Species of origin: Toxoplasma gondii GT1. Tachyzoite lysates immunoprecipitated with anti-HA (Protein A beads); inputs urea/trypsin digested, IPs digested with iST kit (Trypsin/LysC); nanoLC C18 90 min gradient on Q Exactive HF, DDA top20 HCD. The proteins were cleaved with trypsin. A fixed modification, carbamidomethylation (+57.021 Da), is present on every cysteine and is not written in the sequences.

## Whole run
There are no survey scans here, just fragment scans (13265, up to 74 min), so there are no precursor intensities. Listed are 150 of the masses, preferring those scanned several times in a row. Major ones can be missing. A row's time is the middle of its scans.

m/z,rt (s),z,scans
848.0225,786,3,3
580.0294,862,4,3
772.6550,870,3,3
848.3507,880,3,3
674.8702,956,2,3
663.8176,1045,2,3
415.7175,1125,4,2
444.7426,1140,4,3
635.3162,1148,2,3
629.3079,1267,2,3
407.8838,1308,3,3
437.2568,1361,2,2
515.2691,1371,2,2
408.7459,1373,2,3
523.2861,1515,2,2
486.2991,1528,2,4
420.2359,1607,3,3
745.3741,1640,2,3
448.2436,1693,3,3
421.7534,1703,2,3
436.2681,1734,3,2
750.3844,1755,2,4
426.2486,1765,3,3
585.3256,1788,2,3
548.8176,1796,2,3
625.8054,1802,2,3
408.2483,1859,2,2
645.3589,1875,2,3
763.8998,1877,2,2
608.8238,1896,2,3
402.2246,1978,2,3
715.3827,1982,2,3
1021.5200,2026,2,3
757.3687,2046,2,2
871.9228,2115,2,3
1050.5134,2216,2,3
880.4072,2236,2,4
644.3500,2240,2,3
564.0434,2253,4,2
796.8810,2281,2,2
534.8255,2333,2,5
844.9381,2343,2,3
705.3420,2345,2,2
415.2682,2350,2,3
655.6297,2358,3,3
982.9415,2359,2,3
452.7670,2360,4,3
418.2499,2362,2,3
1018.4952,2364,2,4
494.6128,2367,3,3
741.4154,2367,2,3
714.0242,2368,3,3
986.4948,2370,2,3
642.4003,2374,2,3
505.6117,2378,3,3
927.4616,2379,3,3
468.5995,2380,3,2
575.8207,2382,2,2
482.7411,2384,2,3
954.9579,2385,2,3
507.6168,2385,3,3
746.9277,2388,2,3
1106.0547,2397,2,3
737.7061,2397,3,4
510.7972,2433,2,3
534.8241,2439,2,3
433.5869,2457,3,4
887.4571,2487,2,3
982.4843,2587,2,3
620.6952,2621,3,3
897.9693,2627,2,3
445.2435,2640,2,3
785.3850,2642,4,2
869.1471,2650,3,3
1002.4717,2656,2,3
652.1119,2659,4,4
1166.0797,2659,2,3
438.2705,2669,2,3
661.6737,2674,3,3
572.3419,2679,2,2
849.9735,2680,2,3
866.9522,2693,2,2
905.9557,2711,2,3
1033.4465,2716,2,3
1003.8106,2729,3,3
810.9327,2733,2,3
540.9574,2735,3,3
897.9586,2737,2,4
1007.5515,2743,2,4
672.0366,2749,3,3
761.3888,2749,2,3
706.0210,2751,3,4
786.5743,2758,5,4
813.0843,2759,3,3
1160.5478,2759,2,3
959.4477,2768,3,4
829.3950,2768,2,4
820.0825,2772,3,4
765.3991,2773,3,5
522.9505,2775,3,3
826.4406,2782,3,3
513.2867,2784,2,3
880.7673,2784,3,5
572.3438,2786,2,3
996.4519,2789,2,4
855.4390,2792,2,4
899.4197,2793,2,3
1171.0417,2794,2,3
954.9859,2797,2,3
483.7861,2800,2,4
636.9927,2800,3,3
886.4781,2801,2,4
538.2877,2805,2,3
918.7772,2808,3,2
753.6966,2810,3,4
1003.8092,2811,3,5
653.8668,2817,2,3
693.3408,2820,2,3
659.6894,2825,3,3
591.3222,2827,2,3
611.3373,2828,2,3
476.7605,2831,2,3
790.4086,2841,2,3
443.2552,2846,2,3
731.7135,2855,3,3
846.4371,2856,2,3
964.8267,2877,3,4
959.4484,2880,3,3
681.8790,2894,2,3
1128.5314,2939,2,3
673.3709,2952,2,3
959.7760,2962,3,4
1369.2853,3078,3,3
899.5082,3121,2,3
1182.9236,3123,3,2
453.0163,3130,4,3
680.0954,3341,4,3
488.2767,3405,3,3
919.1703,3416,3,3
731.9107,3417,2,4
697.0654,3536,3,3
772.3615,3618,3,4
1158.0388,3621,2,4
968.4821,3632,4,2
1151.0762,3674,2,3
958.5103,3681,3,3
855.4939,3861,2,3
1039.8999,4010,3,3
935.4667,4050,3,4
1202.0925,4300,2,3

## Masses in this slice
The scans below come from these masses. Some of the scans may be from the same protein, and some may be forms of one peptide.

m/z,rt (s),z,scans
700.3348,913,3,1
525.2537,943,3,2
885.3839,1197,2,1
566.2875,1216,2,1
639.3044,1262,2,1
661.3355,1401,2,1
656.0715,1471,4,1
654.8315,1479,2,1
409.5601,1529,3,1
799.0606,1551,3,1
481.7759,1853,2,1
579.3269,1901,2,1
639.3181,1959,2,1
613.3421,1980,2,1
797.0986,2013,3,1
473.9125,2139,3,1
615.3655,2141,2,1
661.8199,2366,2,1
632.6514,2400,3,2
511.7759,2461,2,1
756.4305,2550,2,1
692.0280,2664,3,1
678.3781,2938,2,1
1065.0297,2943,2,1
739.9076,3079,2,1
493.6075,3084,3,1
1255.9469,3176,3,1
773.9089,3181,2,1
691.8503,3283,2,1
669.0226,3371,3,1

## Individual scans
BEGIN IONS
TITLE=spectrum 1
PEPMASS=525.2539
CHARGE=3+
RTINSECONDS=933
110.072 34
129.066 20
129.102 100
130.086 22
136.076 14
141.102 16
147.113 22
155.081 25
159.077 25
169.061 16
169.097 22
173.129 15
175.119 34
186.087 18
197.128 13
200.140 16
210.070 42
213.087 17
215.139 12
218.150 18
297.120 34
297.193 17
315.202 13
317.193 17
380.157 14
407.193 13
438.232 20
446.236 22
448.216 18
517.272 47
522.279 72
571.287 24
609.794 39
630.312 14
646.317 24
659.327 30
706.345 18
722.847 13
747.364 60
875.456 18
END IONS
Candidate peptides:
1. EGQTDPAKTEAEAAR (0.99)
Peak assignments:
175.119	y_1
317.193	y_3
446.236	y_4
517.272	y_5
646.317	y_6
747.364	y_7
875.456	y_8
438.232	y_8++
522.279	y_10++
630.312	y_12++
722.847	y_14++
169.061	b_2-H2O
297.120	b_3-H2O
159.077	a_2
141.102	int. PA-CO
169.097	int. PA
186.087	int. GQ
200.140	int. AK
213.087	int. DP
297.193	int. PAK

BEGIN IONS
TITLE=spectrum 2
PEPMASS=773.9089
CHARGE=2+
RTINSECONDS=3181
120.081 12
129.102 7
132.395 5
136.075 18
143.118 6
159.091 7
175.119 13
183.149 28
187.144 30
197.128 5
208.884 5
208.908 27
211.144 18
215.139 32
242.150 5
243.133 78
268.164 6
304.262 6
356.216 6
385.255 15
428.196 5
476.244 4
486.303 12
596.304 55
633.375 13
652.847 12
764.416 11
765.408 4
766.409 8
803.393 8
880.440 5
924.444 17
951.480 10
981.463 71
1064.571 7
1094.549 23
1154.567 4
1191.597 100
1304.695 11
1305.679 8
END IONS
Candidate peptides:
1. IELPLGCMFTPLR (0.99)
Peak assignments:
175.119	y_1
385.255	y_3
486.303	y_4
633.375	y_5
764.416	y_6
924.444	y_7
981.463	y_8
1094.549	y_9
1191.597	y_10
596.304	y_10++
1304.695	y_11
652.847	y_11++
243.133	b_2
356.216	b_3
215.139	a_2
183.149	int. LP-CO
211.144	int. LP
268.164	int. PLG
428.196	int. PLGC
120.081	F immonium

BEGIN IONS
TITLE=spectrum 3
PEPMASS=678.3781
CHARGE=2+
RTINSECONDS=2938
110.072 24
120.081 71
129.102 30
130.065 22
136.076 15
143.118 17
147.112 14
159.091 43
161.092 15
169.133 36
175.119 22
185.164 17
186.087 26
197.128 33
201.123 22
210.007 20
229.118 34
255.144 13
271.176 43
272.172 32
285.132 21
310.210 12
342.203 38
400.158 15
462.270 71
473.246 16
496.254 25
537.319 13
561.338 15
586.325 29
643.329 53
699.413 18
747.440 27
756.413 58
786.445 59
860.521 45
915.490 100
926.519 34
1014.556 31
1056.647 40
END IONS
Candidate peptides:
1. LDLVESILNSPR (0.99)
Peak assignments:
175.119	y_1
272.172	y_2
473.246	y_4
586.325	y_5
699.413	y_6
786.445	y_7
915.490	y_8
1014.556	y_9
229.118	b_2
342.203	b_3
255.144	y_2-NH3
201.123	a_2

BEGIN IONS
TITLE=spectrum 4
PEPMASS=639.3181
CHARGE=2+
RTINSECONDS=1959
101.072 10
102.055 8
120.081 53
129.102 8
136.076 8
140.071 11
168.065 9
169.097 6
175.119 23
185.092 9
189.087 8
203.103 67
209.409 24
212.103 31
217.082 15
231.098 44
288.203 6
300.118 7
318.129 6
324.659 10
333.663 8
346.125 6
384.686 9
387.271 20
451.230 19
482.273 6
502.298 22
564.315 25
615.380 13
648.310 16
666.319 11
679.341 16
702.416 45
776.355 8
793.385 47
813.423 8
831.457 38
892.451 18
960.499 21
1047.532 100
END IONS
Candidate peptides:
1. TESEESLDVLR (0.99)
Peak assignments:
175.119	y_1
288.203	y_2
387.271	y_3
502.298	y_4
615.380	y_5
702.416	y_6
831.457	y_7
960.499	y_8
1047.532	y_9
231.098	b_2
318.129	b_3
300.118	b_3-H2O
203.103	a_2
189.087	int. ES-CO
217.082	int. ES
346.125	int. ESE
102.055	E immonium

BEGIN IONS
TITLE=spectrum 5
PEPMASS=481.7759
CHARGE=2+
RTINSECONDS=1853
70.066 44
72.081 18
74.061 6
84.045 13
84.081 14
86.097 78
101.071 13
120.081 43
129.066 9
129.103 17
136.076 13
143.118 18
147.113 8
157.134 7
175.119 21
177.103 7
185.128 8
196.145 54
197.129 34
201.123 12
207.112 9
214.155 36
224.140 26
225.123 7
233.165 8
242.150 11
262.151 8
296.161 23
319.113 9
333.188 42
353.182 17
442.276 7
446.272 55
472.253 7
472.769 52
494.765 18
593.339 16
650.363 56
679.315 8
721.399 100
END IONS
Candidate peptides:
1. QLAGFIASR (0.99)
Peak assignments:
175.119	y_1
262.151	y_2
333.188	y_3
446.272	y_4
593.339	y_5
650.363	y_6
721.399	y_7
242.150	b_2
224.140	b_2-H2O
225.123	b_2-NH3
296.161	b_3-NH3
353.182	b_4-NH3
101.071	a_1
214.155	a_2
472.769	precursor-H2O++
129.066	int. AG
157.134	int. LA-CO
185.128	int. LA
84.045	Q-NH3 immonium
86.097	L/I immonium
120.081	F immonium

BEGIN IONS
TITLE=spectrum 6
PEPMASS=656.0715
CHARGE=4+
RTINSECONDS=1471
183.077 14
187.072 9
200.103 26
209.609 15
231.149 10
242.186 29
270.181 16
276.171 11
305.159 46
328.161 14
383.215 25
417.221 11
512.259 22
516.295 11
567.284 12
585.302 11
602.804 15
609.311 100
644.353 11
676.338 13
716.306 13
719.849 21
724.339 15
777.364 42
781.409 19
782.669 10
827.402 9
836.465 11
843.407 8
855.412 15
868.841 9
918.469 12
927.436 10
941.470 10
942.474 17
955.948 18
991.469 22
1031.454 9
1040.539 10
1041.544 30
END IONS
Candidate peptides:
1. AQQLAQAGGSGVDSFASQHHQVAGGGR (0.99)
Peak assignments:
417.221	y_5
516.295	y_6
644.353	y_7
781.409	y_8
918.469	y_9
567.284	y_11++
602.804	y_12++
676.338	y_13++
719.849	y_14++
777.364	y_15++
855.412	y_17++
927.436	y_19++
955.948	y_20++
991.469	y_21++
200.103	b_2
328.161	b_3
183.077	b_2-NH3

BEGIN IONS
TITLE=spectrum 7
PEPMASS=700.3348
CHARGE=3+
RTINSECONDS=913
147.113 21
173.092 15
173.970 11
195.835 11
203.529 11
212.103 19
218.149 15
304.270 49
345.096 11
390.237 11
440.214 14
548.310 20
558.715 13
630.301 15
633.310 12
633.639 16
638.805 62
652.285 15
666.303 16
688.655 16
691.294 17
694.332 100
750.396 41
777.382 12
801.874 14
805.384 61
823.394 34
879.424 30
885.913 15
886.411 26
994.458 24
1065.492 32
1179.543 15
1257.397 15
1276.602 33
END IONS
Candidate peptides:
1. EAKEEVHPNADETTSATAAK (0.99)
Peak assignments:
147.113	y_1
218.149	y_2
390.237	y_4
548.310	y_6
750.396	y_8
879.424	y_9
994.458	y_10
1065.492	y_11
1179.543	y_12
1276.602	y_13
638.805	y_13++
885.913	y_17++
633.639	y_18+++
823.394	b_7
630.301	y_13-NH3++
440.214	b_4-H2O
805.384	b_7-H2O
666.303	b_12-H2O++
173.092	a_2
694.332	precursor-H2O+++
212.103	int. PN
886.411	y_17++ isotope

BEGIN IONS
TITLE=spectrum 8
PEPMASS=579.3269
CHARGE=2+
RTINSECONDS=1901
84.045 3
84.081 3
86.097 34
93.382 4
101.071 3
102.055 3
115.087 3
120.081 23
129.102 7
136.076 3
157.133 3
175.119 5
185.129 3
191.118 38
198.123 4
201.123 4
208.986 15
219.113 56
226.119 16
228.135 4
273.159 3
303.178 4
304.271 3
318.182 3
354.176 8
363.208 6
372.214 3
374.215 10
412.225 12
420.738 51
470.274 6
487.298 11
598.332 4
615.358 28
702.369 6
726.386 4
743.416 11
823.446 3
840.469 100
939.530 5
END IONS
Candidate peptides:
1. AFVPQQLAAGR (0.99)
Peak assignments:
175.119	y_1
303.178	y_3
374.215	y_4
487.298	y_5
615.358	y_6
743.416	y_7
372.214	y_7++
840.469	y_8
420.738	y_8++
939.530	y_9
470.274	y_9++
219.113	b_2
318.182	b_3
598.332	y_6-NH3
726.386	y_7-NH3
823.446	y_8-NH3
412.225	y_8-NH3++
191.118	a_2
157.133	int. LA-CO
185.129	int. LA
198.123	int. PQ-CO
226.119	int. PQ
354.176	int. PQQ
84.045	Q-NH3 immonium
86.097	L/I immonium
101.071	Q immonium
120.081	F immonium

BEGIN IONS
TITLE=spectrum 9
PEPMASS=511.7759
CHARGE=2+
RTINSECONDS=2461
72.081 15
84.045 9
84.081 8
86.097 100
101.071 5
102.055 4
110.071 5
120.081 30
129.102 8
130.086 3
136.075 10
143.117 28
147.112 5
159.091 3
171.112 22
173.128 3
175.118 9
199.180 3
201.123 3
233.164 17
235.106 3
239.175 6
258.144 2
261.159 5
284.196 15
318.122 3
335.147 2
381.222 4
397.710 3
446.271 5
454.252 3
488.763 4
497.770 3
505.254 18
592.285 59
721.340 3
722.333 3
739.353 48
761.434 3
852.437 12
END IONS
Candidate peptides:
1. GLLFSGLCR (0.99)
Peak assignments:
175.118	y_1
335.147	y_2
505.254	y_4
592.285	y_5
739.353	y_6
852.437	y_7
171.112	b_2
284.196	b_3
318.122	y_2-NH3
721.340	y_6-H2O
722.333	y_6-NH3
143.117	a_2
233.164	int. LF-CO
235.106	int. FS
258.144	int. SGL
261.159	int. LF
86.097	L/I immonium
120.081	F immonium

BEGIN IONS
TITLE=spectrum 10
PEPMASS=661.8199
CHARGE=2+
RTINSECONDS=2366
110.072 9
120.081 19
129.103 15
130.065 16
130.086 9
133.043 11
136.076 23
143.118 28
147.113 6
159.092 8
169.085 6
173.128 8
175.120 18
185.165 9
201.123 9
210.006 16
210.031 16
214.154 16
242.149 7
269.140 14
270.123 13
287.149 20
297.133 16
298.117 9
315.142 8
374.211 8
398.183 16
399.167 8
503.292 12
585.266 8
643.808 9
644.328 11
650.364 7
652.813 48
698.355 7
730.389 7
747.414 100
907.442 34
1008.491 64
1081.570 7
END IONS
Candidate peptides:
1. QWTCPFSLQR (0.99)
Peak assignments:
175.120	y_1
503.292	y_4
650.364	y_5
747.414	y_6
374.211	y_6++
907.442	y_7
1008.491	y_8
315.142	b_2
730.389	y_6-NH3
297.133	b_2-H2O
298.117	b_2-NH3
398.183	b_3-H2O
399.167	b_3-NH3
287.149	a_2
652.813	precursor-H2O++
173.128	int. SL-CO
201.123	int. SL
214.154	int. LQ-CO
242.149	int. LQ
120.081	F immonium
133.043	C(cam) immonium
159.092	W immonium

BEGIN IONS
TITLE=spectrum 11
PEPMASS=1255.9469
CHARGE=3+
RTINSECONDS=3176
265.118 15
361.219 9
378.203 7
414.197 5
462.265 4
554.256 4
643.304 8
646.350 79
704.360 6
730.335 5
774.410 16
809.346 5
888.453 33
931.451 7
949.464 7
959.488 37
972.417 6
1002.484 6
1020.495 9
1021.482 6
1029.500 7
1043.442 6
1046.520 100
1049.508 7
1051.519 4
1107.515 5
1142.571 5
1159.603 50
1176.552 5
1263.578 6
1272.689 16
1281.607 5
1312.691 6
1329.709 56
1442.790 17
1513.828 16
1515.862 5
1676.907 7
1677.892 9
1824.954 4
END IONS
Candidate peptides:
1. TYLPASASSAASSSPYSEGGAFYALGLISANQPSTSVR (0.99)
Peak assignments:
361.219	y_3
462.265	y_4
646.350	y_6
774.410	y_7
888.453	y_8
959.488	y_9
1046.520	y_10
1159.603	y_11
1272.689	y_12
1329.709	y_13
1442.790	y_14
1513.828	y_15
1676.907	y_16
265.118	b_2
378.203	b_3
704.360	b_7
949.464	b_10
1020.495	b_11
1029.500	y_10-NH3
1142.571	y_11-NH3
1312.691	y_13-NH3
931.451	b_10-H2O
1002.484	b_11-H2O
1176.552	b_13-H2O
1263.578	b_14-H2O
414.197	int. QPST

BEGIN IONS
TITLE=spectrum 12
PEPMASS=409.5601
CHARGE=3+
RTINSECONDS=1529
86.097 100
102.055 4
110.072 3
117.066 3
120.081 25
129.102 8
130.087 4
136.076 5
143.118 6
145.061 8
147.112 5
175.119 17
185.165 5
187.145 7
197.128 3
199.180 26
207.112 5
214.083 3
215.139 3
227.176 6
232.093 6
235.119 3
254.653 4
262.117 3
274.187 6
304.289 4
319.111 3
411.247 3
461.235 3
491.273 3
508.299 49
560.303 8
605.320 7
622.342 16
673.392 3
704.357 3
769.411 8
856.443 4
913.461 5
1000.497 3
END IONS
Candidate peptides:
1. ILSGSFNPHVR (0.99)
Peak assignments:
175.119	y_1
274.187	y_2
411.247	y_3
508.299	y_4
254.653	y_4++
622.342	y_5
769.411	y_6
856.443	y_7
913.461	y_8
1000.497	y_9
227.176	b_2
491.273	y_4-NH3
199.180	a_2
117.066	int. SG-CO
145.061	int. SG
214.083	int. SGS-H2O
232.093	int. SGS
235.119	int. PH
262.117	int. FN
86.097	L/I immonium
110.072	H immonium
120.081	F immonium

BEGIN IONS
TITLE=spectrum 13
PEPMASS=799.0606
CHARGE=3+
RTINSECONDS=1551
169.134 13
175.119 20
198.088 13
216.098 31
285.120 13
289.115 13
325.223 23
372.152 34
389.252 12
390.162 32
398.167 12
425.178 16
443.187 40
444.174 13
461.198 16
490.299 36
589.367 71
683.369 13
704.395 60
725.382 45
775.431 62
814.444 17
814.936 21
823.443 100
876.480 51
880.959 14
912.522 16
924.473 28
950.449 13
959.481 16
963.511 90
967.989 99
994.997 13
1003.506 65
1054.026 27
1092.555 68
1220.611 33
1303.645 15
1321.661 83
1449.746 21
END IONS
Candidate peptides:
1. SSNTASSDPVKTQESTADVTTIR (0.99)
Peak assignments:
175.119	y_1
389.252	y_3
490.299	y_4
589.367	y_5
704.395	y_6
775.431	y_7
876.480	y_8
963.511	y_9
1092.555	y_10
1220.611	y_11
1321.661	y_12
1449.746	y_13
725.382	y_13++
823.443	y_15++
880.959	y_16++
924.473	y_17++
967.989	y_18++
1003.506	y_19++
1054.026	y_20++
289.115	b_3
390.162	b_4
461.198	b_5
1303.645	y_12-H2O
814.444	y_15-H2O++
814.936	y_15-NH3++
959.481	y_18-NH3++
994.997	y_19-NH3++
372.152	b_4-H2O
443.187	b_5-H2O
444.174	b_5-NH3
198.088	int. NT-H2O
216.098	int. NT
325.223	int. PVK
683.369	int. PVKTQE

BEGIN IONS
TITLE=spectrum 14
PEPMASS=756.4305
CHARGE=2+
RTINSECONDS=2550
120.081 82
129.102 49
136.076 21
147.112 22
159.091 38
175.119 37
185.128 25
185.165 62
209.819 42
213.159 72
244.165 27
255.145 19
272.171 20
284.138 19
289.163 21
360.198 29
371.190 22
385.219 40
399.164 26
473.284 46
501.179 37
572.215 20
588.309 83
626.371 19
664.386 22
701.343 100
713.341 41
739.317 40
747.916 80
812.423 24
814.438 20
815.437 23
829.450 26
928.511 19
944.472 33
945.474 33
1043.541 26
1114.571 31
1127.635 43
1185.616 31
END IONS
Relative to scan 3, this peptide measures about 156.10 Da heavier. The peaks in common include scan 3's y_1 and y_2. Shifted by that mass: scan 3's b_2 to 385.219 (b_3 here).
Candidate peptides:
1. RLDLVESILNSPR (0.90)
Peak assignments:
175.119	y_1
272.171	y_2
1127.635	y_10
385.219	b_3
255.145	y_2-NH3
747.916	precursor-NH3++

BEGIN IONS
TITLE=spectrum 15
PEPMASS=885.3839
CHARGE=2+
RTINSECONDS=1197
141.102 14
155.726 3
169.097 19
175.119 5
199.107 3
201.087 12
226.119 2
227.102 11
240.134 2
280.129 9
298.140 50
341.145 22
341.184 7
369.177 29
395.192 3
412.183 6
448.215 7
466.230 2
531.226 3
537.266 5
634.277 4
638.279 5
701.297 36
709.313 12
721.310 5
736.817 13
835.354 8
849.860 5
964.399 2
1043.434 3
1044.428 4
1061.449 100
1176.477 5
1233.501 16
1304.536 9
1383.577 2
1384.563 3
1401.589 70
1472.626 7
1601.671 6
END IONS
Candidate peptides:
1. APEAPAGDPENSGESGER (0.99)
Peak assignments:
175.119	y_1
448.215	y_4
634.277	y_6
721.310	y_7
835.354	y_8
964.399	y_9
1061.449	y_10
531.226	y_10++
1176.477	y_11
1233.501	y_12
1304.536	y_13
1401.589	y_14
701.297	y_14++
1472.626	y_15
736.817	y_15++
1601.671	y_16
849.860	y_17++
169.097	b_2
298.140	b_3
369.177	b_4
466.230	b_5
537.266	b_6
709.313	b_8
1043.434	y_10-H2O
1044.428	y_10-NH3
1383.577	y_14-H2O
1384.563	y_14-NH3
280.129	b_3-H2O
141.102	a_2
341.184	a_4
199.107	int. PE-CO
201.087	int. EA
226.119	int. PAG
227.102	int. PE
240.134	int. APA
341.145	int. PEN
395.192	int. PEAP

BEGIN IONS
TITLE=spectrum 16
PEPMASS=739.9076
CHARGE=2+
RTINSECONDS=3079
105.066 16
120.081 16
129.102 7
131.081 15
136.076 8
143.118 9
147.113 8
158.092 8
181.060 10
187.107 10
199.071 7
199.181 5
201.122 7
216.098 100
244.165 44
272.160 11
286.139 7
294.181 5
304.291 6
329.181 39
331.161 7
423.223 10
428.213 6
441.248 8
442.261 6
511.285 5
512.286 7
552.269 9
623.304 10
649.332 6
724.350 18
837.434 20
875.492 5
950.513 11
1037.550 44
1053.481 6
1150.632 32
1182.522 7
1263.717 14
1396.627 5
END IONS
Candidate peptides:
1. SQIISLLTAEFEK (0.98)
Peak assignments:
147.113	y_1
423.223	y_3
552.269	y_4
623.304	y_5
724.350	y_6
837.434	y_7
950.513	y_8
1037.550	y_9
1150.632	y_10
1263.717	y_11
216.098	b_2
329.181	b_3
442.261	b_4
129.102	y_1-H2O
199.071	b_2-NH3
511.285	b_5-H2O
201.122	int. IS
120.081	F immonium

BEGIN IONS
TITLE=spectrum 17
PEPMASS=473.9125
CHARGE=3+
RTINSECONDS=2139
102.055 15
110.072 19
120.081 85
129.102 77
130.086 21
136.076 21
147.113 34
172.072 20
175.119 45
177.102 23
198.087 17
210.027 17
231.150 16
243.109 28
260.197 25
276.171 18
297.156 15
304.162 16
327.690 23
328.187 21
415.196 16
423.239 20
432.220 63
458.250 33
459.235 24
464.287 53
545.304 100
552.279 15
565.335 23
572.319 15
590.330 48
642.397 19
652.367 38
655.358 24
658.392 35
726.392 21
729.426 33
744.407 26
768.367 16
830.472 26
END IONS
Candidate peptides:
1. KFFETDSTGFLK (0.99)
Peak assignments:
147.113	y_1
260.197	y_2
464.287	y_4
565.335	y_5
652.367	y_6
276.171	b_2
423.239	b_3
552.279	b_4
129.102	y_1-H2O
130.086	y_1-NH3
102.055	E immonium
120.081	F immonium

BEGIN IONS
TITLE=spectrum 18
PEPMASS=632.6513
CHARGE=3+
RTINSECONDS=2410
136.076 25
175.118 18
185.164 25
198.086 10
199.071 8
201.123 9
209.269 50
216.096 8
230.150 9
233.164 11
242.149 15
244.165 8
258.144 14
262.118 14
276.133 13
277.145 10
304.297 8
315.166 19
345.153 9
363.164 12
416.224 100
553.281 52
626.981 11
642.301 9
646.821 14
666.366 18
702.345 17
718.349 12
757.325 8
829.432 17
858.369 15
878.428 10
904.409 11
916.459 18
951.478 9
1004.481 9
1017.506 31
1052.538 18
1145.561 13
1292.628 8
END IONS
Candidate peptides:
1. QSFLQFQTSYLHPSGR (0.99)
Peak assignments:
175.118	y_1
416.224	y_4
553.281	y_5
277.145	y_5++
666.366	y_6
829.432	y_7
916.459	y_8
1017.506	y_9
1145.561	y_10
1292.628	y_11
646.821	y_11++
216.096	b_2
363.164	b_3
702.345	y_12-NH3++
198.086	b_2-H2O
199.071	b_2-NH3
345.153	b_3-H2O
626.981	precursor-NH3+++
242.149	int. LQ
276.133	int. QF
136.076	Y immonium

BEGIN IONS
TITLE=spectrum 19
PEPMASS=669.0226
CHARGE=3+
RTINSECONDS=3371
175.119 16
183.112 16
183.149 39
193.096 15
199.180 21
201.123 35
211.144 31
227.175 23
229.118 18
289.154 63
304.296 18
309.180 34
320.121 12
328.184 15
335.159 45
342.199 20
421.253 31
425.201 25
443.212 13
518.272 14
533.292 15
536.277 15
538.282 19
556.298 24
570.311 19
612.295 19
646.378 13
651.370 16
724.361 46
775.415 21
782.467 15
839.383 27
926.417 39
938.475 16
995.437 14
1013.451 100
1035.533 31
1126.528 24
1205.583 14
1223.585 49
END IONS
Candidate peptides:
1. EVVDLLLPLSSDSTDFVR (0.99)
Peak assignments:
175.119	y_1
421.253	y_3
536.277	y_4
724.361	y_6
839.383	y_7
926.417	y_8
1013.451	y_9
1126.528	y_10
1223.585	y_11
612.295	y_11++
229.118	b_2
328.184	b_3
443.212	b_4
556.298	b_5
782.467	b_7
518.272	y_4-H2O
995.437	y_9-H2O
1205.583	y_11-H2O
425.201	b_4-H2O
538.282	b_5-H2O
651.370	b_6-H2O
201.123	a_2
183.149	int. LP-CO
199.180	int. LL-CO
211.144	int. LP
227.175	int. LL
342.199	int. DLL

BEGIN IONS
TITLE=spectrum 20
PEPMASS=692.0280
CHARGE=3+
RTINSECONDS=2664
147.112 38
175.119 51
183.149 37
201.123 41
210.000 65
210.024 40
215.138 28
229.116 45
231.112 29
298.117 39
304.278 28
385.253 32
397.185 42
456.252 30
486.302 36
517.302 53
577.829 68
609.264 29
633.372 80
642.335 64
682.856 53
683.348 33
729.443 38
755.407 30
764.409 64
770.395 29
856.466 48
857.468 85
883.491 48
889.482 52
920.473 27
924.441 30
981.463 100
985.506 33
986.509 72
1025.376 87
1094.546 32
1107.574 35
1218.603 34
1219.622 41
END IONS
Relative to scan 2, the neutral mass is about 527.26 Da heavier. Recurring here: that scan's y_1, y_3, y_4, y_5, y_6, y_7, y_8 and y_9. Moved by the same mass: scan 2's b_2 to 770.395 (b_7 here), b_3 to 883.491 (b_8 here).
Candidate peptides:
1. AEAQKIELPLGCMFTPLR (0.90)
Peak assignments:
175.119	y_1
385.253	y_3
486.302	y_4
633.372	y_5
764.409	y_6
924.441	y_7
981.463	y_8
1094.546	y_9
770.395	b_7
883.491	b_8

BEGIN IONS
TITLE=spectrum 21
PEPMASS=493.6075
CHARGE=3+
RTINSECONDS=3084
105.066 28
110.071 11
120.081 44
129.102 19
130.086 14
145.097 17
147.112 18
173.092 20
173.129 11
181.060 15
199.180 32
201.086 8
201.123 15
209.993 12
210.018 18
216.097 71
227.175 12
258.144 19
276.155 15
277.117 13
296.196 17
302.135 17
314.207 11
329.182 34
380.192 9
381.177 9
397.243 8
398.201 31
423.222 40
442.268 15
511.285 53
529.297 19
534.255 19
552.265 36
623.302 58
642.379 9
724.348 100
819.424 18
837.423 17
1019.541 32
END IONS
Same neutral mass as scan 16, at another charge and at about the same time. Shared peaks include that scan's b_3, b_4, y_1, y_3, y_4, y_5, y_6 and y_7.
Candidate peptides:
1. SQIISLLTAEFEK (0.99)
Peak assignments:
147.112	y_1
276.155	y_2
423.222	y_3
552.265	y_4
623.302	y_5
724.348	y_6
837.423	y_7
216.097	b_2
329.182	b_3
442.268	b_4
529.297	b_5
642.379	b_6
129.102	y_1-H2O
130.086	y_1-NH3
258.144	y_2-H2O
534.255	y_4-H2O
819.424	y_7-H2O
1019.541	y_9-H2O
511.285	b_5-H2O
145.097	int. TA-CO
173.092	int. TA
173.129	int. IS-CO
199.180	int. II-CO
201.086	int. AE
201.123	int. IS
227.175	int. II
277.117	int. EF
296.196	int. IIS-H2O
302.135	int. TAE
314.207	int. IIS
120.081	F immonium

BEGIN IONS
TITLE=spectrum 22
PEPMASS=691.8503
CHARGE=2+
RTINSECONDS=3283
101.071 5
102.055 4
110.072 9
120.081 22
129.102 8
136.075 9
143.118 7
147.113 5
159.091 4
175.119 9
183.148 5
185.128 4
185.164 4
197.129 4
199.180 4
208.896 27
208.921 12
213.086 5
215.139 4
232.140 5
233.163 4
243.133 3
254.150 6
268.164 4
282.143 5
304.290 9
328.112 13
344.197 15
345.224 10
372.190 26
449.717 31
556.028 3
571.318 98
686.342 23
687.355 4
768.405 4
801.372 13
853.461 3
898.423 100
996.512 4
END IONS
Candidate peptides:
1. [Gln->pyro-Glu]-QFILPDDPEIGR (0.99)
Peak assignments:
175.119	y_1
232.140	y_2
345.224	y_3
571.318	y_5
686.342	y_6
801.372	y_7
898.423	y_8
449.717	y_8++
372.190	b_3
344.197	a_3
213.086	int. PD
215.139	int. EI-CO
243.133	int. EI
328.112	int. PDD
101.071	Q immonium
102.055	E immonium
120.081	F immonium

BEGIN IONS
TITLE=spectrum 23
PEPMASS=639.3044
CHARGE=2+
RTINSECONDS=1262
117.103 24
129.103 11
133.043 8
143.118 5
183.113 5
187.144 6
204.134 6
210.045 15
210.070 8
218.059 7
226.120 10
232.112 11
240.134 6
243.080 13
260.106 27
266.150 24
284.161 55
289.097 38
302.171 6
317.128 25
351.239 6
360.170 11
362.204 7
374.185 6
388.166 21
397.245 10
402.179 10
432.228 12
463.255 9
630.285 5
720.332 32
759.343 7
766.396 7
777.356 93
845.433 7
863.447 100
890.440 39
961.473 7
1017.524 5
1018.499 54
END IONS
Candidate peptides:
1. VCGAIGPCTGTGK (0.99)
Peak assignments:
204.134	y_2
362.204	y_4
463.255	y_5
720.332	y_7
777.356	y_8
890.440	y_9
961.473	y_10
1018.499	y_11
260.106	b_2
317.128	b_3
388.166	b_4
129.103	y_1-H2O
759.343	y_8-H2O
232.112	a_2
360.170	a_4
218.059	int. CG
289.097	int. CGA
402.179	int. CGAI
133.043	C(cam) immonium

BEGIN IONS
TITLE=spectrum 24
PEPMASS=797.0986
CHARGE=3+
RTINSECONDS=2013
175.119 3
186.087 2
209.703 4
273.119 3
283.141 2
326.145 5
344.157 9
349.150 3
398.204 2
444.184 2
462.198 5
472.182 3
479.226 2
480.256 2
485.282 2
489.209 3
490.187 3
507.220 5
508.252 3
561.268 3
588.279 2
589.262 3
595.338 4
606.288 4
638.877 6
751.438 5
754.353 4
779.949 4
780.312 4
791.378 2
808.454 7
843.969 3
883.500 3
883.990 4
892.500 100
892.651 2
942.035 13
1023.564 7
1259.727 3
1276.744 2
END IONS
Candidate peptides:
1. SANAYVPAGGPGAPAGSPLLRPAAAR (0.90)
Peak assignments:
175.119	y_1
485.282	y_5
1276.744	y_13
638.877	y_13++
751.438	y_16++
779.949	y_17++
808.454	y_18++
843.969	y_19++
892.500	y_20++
942.035	y_21++
1023.564	y_22++
273.119	b_3
344.157	b_4
507.220	b_5
606.288	b_6
1259.727	y_13-NH3
883.500	y_20-H2O++
883.990	y_20-NH3++
326.145	b_4-H2O
489.209	b_5-H2O
588.279	b_6-H2O
589.262	b_6-NH3
479.226	a_5
186.087	int. AN
283.141	int. PAGG
349.150	int. NAY

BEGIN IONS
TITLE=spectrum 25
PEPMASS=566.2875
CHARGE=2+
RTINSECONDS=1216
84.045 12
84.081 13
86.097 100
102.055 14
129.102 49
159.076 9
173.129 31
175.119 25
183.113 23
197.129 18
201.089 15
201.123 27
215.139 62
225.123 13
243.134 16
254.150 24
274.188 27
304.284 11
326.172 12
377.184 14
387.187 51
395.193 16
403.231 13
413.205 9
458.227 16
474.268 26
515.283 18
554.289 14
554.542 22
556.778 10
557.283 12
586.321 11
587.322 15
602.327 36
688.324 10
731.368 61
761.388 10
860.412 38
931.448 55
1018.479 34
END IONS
Candidate peptides:
1. LSAEEQAEVR (0.99)
Peak assignments:
175.119	y_1
274.188	y_2
403.231	y_3
474.268	y_4
602.327	y_5
731.368	y_6
860.412	y_7
931.448	y_8
1018.479	y_9
201.123	b_2
183.113	b_2-H2O
254.150	b_3-H2O
173.129	a_2
557.283	precursor-H2O++
159.076	int. SA
201.089	int. AE
84.045	E-H2O immonium
86.097	L/I immonium
102.055	E immonium

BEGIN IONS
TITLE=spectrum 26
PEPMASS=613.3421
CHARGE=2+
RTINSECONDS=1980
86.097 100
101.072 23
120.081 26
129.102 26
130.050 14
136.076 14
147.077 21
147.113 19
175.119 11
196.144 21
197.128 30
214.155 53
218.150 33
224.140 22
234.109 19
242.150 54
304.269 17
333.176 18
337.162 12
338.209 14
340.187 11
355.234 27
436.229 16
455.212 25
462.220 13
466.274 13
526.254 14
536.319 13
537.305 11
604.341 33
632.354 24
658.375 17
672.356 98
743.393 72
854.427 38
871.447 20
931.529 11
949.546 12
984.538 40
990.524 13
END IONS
Candidate peptides:
1. QLLQAPLEDAK (0.99)
Peak assignments:
147.113	y_1
218.150	y_2
333.176	y_3
462.220	y_4
672.356	y_6
743.393	y_7
871.447	y_8
436.229	y_8++
984.538	y_9
242.150	b_2
355.234	b_3
129.102	y_1-H2O
854.427	y_8-NH3
224.140	b_2-H2O
338.209	b_3-NH3
536.319	b_5-H2O
537.305	b_5-NH3
990.524	b_9-H2O
101.072	a_1
214.155	a_2
604.341	precursor-H2O++
340.187	int. PLE
455.212	int. PLED
526.254	int. PLEDA
86.097	L/I immonium

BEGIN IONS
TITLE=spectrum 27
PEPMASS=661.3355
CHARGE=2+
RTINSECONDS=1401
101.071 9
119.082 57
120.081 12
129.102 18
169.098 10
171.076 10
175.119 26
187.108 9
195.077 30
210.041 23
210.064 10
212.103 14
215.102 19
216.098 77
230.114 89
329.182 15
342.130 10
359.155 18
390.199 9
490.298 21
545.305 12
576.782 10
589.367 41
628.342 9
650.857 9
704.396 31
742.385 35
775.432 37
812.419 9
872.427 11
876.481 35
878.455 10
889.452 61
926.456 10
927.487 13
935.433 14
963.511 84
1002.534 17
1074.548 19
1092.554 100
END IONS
Relative to scan 13, the neutral mass is about 1073.50 Da lighter. Shared peaks include that scan's y_1, y_4, y_5, y_6, y_7, y_8, y_9 and y_10.
Candidate peptides:
1. TQESTADVTTIR (0.99)
Peak assignments:
175.119	y_1
490.298	y_4
589.367	y_5
704.396	y_6
775.432	y_7
876.481	y_8
963.511	y_9
1092.554	y_10
230.114	b_2
359.155	b_3
1074.548	y_10-H2O
212.103	b_2-H2O
342.130	b_3-NH3
187.108	int. DV-CO
215.102	int. DV
101.071	Q immonium

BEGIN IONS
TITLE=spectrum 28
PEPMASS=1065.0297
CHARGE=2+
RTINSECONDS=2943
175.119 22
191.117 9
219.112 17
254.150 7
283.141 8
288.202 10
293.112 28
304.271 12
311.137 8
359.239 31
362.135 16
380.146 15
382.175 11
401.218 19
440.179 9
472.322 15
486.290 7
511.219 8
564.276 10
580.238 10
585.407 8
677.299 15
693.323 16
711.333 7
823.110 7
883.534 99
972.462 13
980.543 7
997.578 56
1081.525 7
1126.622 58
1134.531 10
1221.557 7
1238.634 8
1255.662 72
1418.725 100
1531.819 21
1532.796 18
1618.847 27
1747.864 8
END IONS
Candidate peptides:
1. AFYESLYEENPNSLIALR (0.99)
Peak assignments:
175.119	y_1
288.202	y_2
359.239	y_3
472.322	y_4
585.407	y_5
883.534	y_8
997.578	y_9
1126.622	y_10
1255.662	y_11
1418.725	y_12
1531.819	y_13
1618.847	y_14
219.112	b_2
382.175	b_3
511.219	b_4
711.333	b_6
980.543	y_9-NH3
1238.634	y_11-NH3
580.238	b_5-H2O
693.323	b_6-H2O
191.117	a_2
283.141	int. FY-CO
293.112	int. YE
311.137	int. FY
362.135	int. YES-H2O
380.146	int. YES
440.179	int. FYE

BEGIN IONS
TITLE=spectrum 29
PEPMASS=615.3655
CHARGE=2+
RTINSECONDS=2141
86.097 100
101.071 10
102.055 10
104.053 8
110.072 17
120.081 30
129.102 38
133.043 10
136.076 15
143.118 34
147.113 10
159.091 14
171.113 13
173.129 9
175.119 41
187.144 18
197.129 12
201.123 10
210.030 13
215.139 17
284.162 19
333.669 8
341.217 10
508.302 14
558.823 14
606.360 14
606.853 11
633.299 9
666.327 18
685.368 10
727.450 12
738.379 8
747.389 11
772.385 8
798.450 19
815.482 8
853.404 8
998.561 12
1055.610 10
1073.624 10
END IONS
Candidate peptides:
1. LTSILEELRR (0.90)
Peak assignments:
175.119	y_1
815.482	y_6
508.302	y_8++
558.823	y_9++
215.139	b_2
1055.610	b_9
685.368	y_5-NH3
798.450	y_6-NH3
998.561	y_8-NH3
197.129	b_2-H2O
284.162	b_3-H2O
187.144	a_2
606.360	precursor-H2O++
606.853	precursor-NH3++
173.129	int. SI-CO
201.123	int. SI
86.097	L/I immonium
102.055	E immonium

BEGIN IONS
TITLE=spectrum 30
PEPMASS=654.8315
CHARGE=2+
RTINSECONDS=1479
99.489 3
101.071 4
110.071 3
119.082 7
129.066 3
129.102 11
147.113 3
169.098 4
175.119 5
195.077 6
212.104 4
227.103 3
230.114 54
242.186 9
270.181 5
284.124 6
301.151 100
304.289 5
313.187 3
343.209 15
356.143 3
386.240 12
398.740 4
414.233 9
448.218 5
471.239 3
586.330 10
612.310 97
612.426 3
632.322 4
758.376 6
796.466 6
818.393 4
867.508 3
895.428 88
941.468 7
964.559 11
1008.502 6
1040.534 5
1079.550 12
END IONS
Candidate peptides:
1. TQAIPADPGDAPR (0.99)
Peak assignments:
175.119	y_1
343.209	y_3
612.310	y_6
895.428	y_9
448.218	y_9++
1079.550	y_11
230.114	b_2
301.151	b_3
414.233	b_4
212.104	b_2-H2O
284.124	b_3-NH3
386.240	a_4
169.098	int. PA
313.187	int. QAI
101.071	Q immonium

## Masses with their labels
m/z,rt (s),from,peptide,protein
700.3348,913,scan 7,EAKEEVHPNADETTSATAAK,non-specific serine/threonine protein kinase (S7UMJ9)
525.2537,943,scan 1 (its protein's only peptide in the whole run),EGQTDPAKTEAEAAR,Uncharacterized protein (S7UR58) (rests on one peptide)
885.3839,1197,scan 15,APEAPAGDPENSGESGER,Proteasome/cyclosome repeat-containing protein (A0A7J6K2D5)
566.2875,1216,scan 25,LSAEEQAEVR,Proteasome/cyclosome repeat-containing protein (A0A7J6K2D5)
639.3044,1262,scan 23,VCGAIGPCTGTGK,Protein transport protein SEC23 (S7VXH0)
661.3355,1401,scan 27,TQESTADVTTIR,Uncharacterized protein (A0A125YX33)
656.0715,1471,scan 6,AQQLAQAGGSGVDSFASQHHQVAGGGR,non-specific serine/threonine protein kinase (S7UMJ9)
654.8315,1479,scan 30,TQAIPADPGDAPR,Uncharacterized protein (A0A125YX33)
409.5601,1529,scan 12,ILSGSFNPHVR,Proteasome/cyclosome repeat-containing protein (A0A7J6K2D5)
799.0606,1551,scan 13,SSNTASSDPVKTQESTADVTTIR,Uncharacterized protein (A0A125YX33)
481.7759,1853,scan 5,QLAGFIASR,Proteasome/cyclosome repeat-containing protein (A0A7J6K2D5)
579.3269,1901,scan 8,AFVPQQLAAGR,Proteasome/cyclosome repeat-containing protein (A0A7J6K2D5)
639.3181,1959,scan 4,TESEESLDVLR,Protein transport protein SEC23 (S7VXH0)
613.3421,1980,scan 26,QLLQAPLEDAK,Protein transport protein SEC23 (S7VXH0)
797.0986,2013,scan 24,SANAYVPAGGPGAPAGSPLLRPAAAR,Protein transport protein SEC23 (S7VXH0)
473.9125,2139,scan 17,KFFETDSTGFLK,Protein transport protein SEC23 (S7VXH0)
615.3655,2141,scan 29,LTSILEELRR,Protein transport protein SEC23 (S7VXH0)
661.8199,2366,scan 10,QWTCPFSLQR,Protein transport protein SEC23 (S7VXH0)
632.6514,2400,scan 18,QSFLQFQTSYLHPSGR,Protein transport protein SEC23 (S7VXH0)
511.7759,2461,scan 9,GLLFSGLCR,Proteasome/cyclosome repeat-containing protein (A0A7J6K2D5)
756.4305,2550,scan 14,RLDLVESILNSPR,Proteasome/cyclosome repeat-containing protein (A0A7J6K2D5)
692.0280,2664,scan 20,AEAQKIELPLGCMFTPLR,Protein transport protein SEC23 (S7VXH0)
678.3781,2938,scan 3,LDLVESILNSPR,Proteasome/cyclosome repeat-containing protein (A0A7J6K2D5)
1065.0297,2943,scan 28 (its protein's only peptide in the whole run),AFYESLYEENPNSLIALR,Putative high mobility group protein b1 (A0A125YL37) (rests on one peptide)
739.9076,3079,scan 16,SQIISLLTAEFEK,Proteasome/cyclosome repeat-containing protein (A0A7J6K2D5)
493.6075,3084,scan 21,SQIISLLTAEFEK,Proteasome/cyclosome repeat-containing protein (A0A7J6K2D5)
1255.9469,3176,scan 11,TYLPASASSAASSSPYSEGGAFYALGLISANQPSTSVR,Proteasome/cyclosome repeat-containing protein (A0A7J6K2D5)
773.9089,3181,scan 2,IELPLGCMFTPLR,Protein transport protein SEC23 (S7VXH0)
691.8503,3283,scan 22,[Gln->pyro-Glu]-QFILPDDPEIGR,Uncharacterized protein (A0A125YX33)
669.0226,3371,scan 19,EVVDLLLPLSSDSTDFVR,Proteasome/cyclosome repeat-containing protein (A0A7J6K2D5)

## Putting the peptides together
- Scans 2, 4, 10, 17, 18, 20, 23, 24, 26 and 29: 10 peptides of Protein transport protein SEC23 (TGGT1_291680, S7VXH0). These scans cover residues 24-41, 75-84, 218-243, 255-264, 405-416, 433-445, 493-508, 549-559 and 700-710 of its 791 residues.
- Scans 3, 5, 8, 9, 11, 12, 14, 15, 16, 19, 21 and 25: 11 peptides of Proteasome/cyclosome repeat-containing protein (TGRH88_067980, A0A7J6K2D5). These scans cover residues 84-92, 141-151, 208-220, 254-266, 282-300, 358-375, 523-560, 744-754 and 772-789 of its 1156 residues.
- Scans 6 and 7: 2 peptides of non-specific serine/threonine protein kinase (TGGT1_253440, S7UMJ9). These scans cover residues 595-614 and 1634-1660 of its 1763 residues.
- Scans 13, 22, 27 and 30: 4 peptides of Uncharacterized protein (TGGT1_212270, A0A125YX33). These scans cover residues 80-92 and 176-210 of its 370 residues.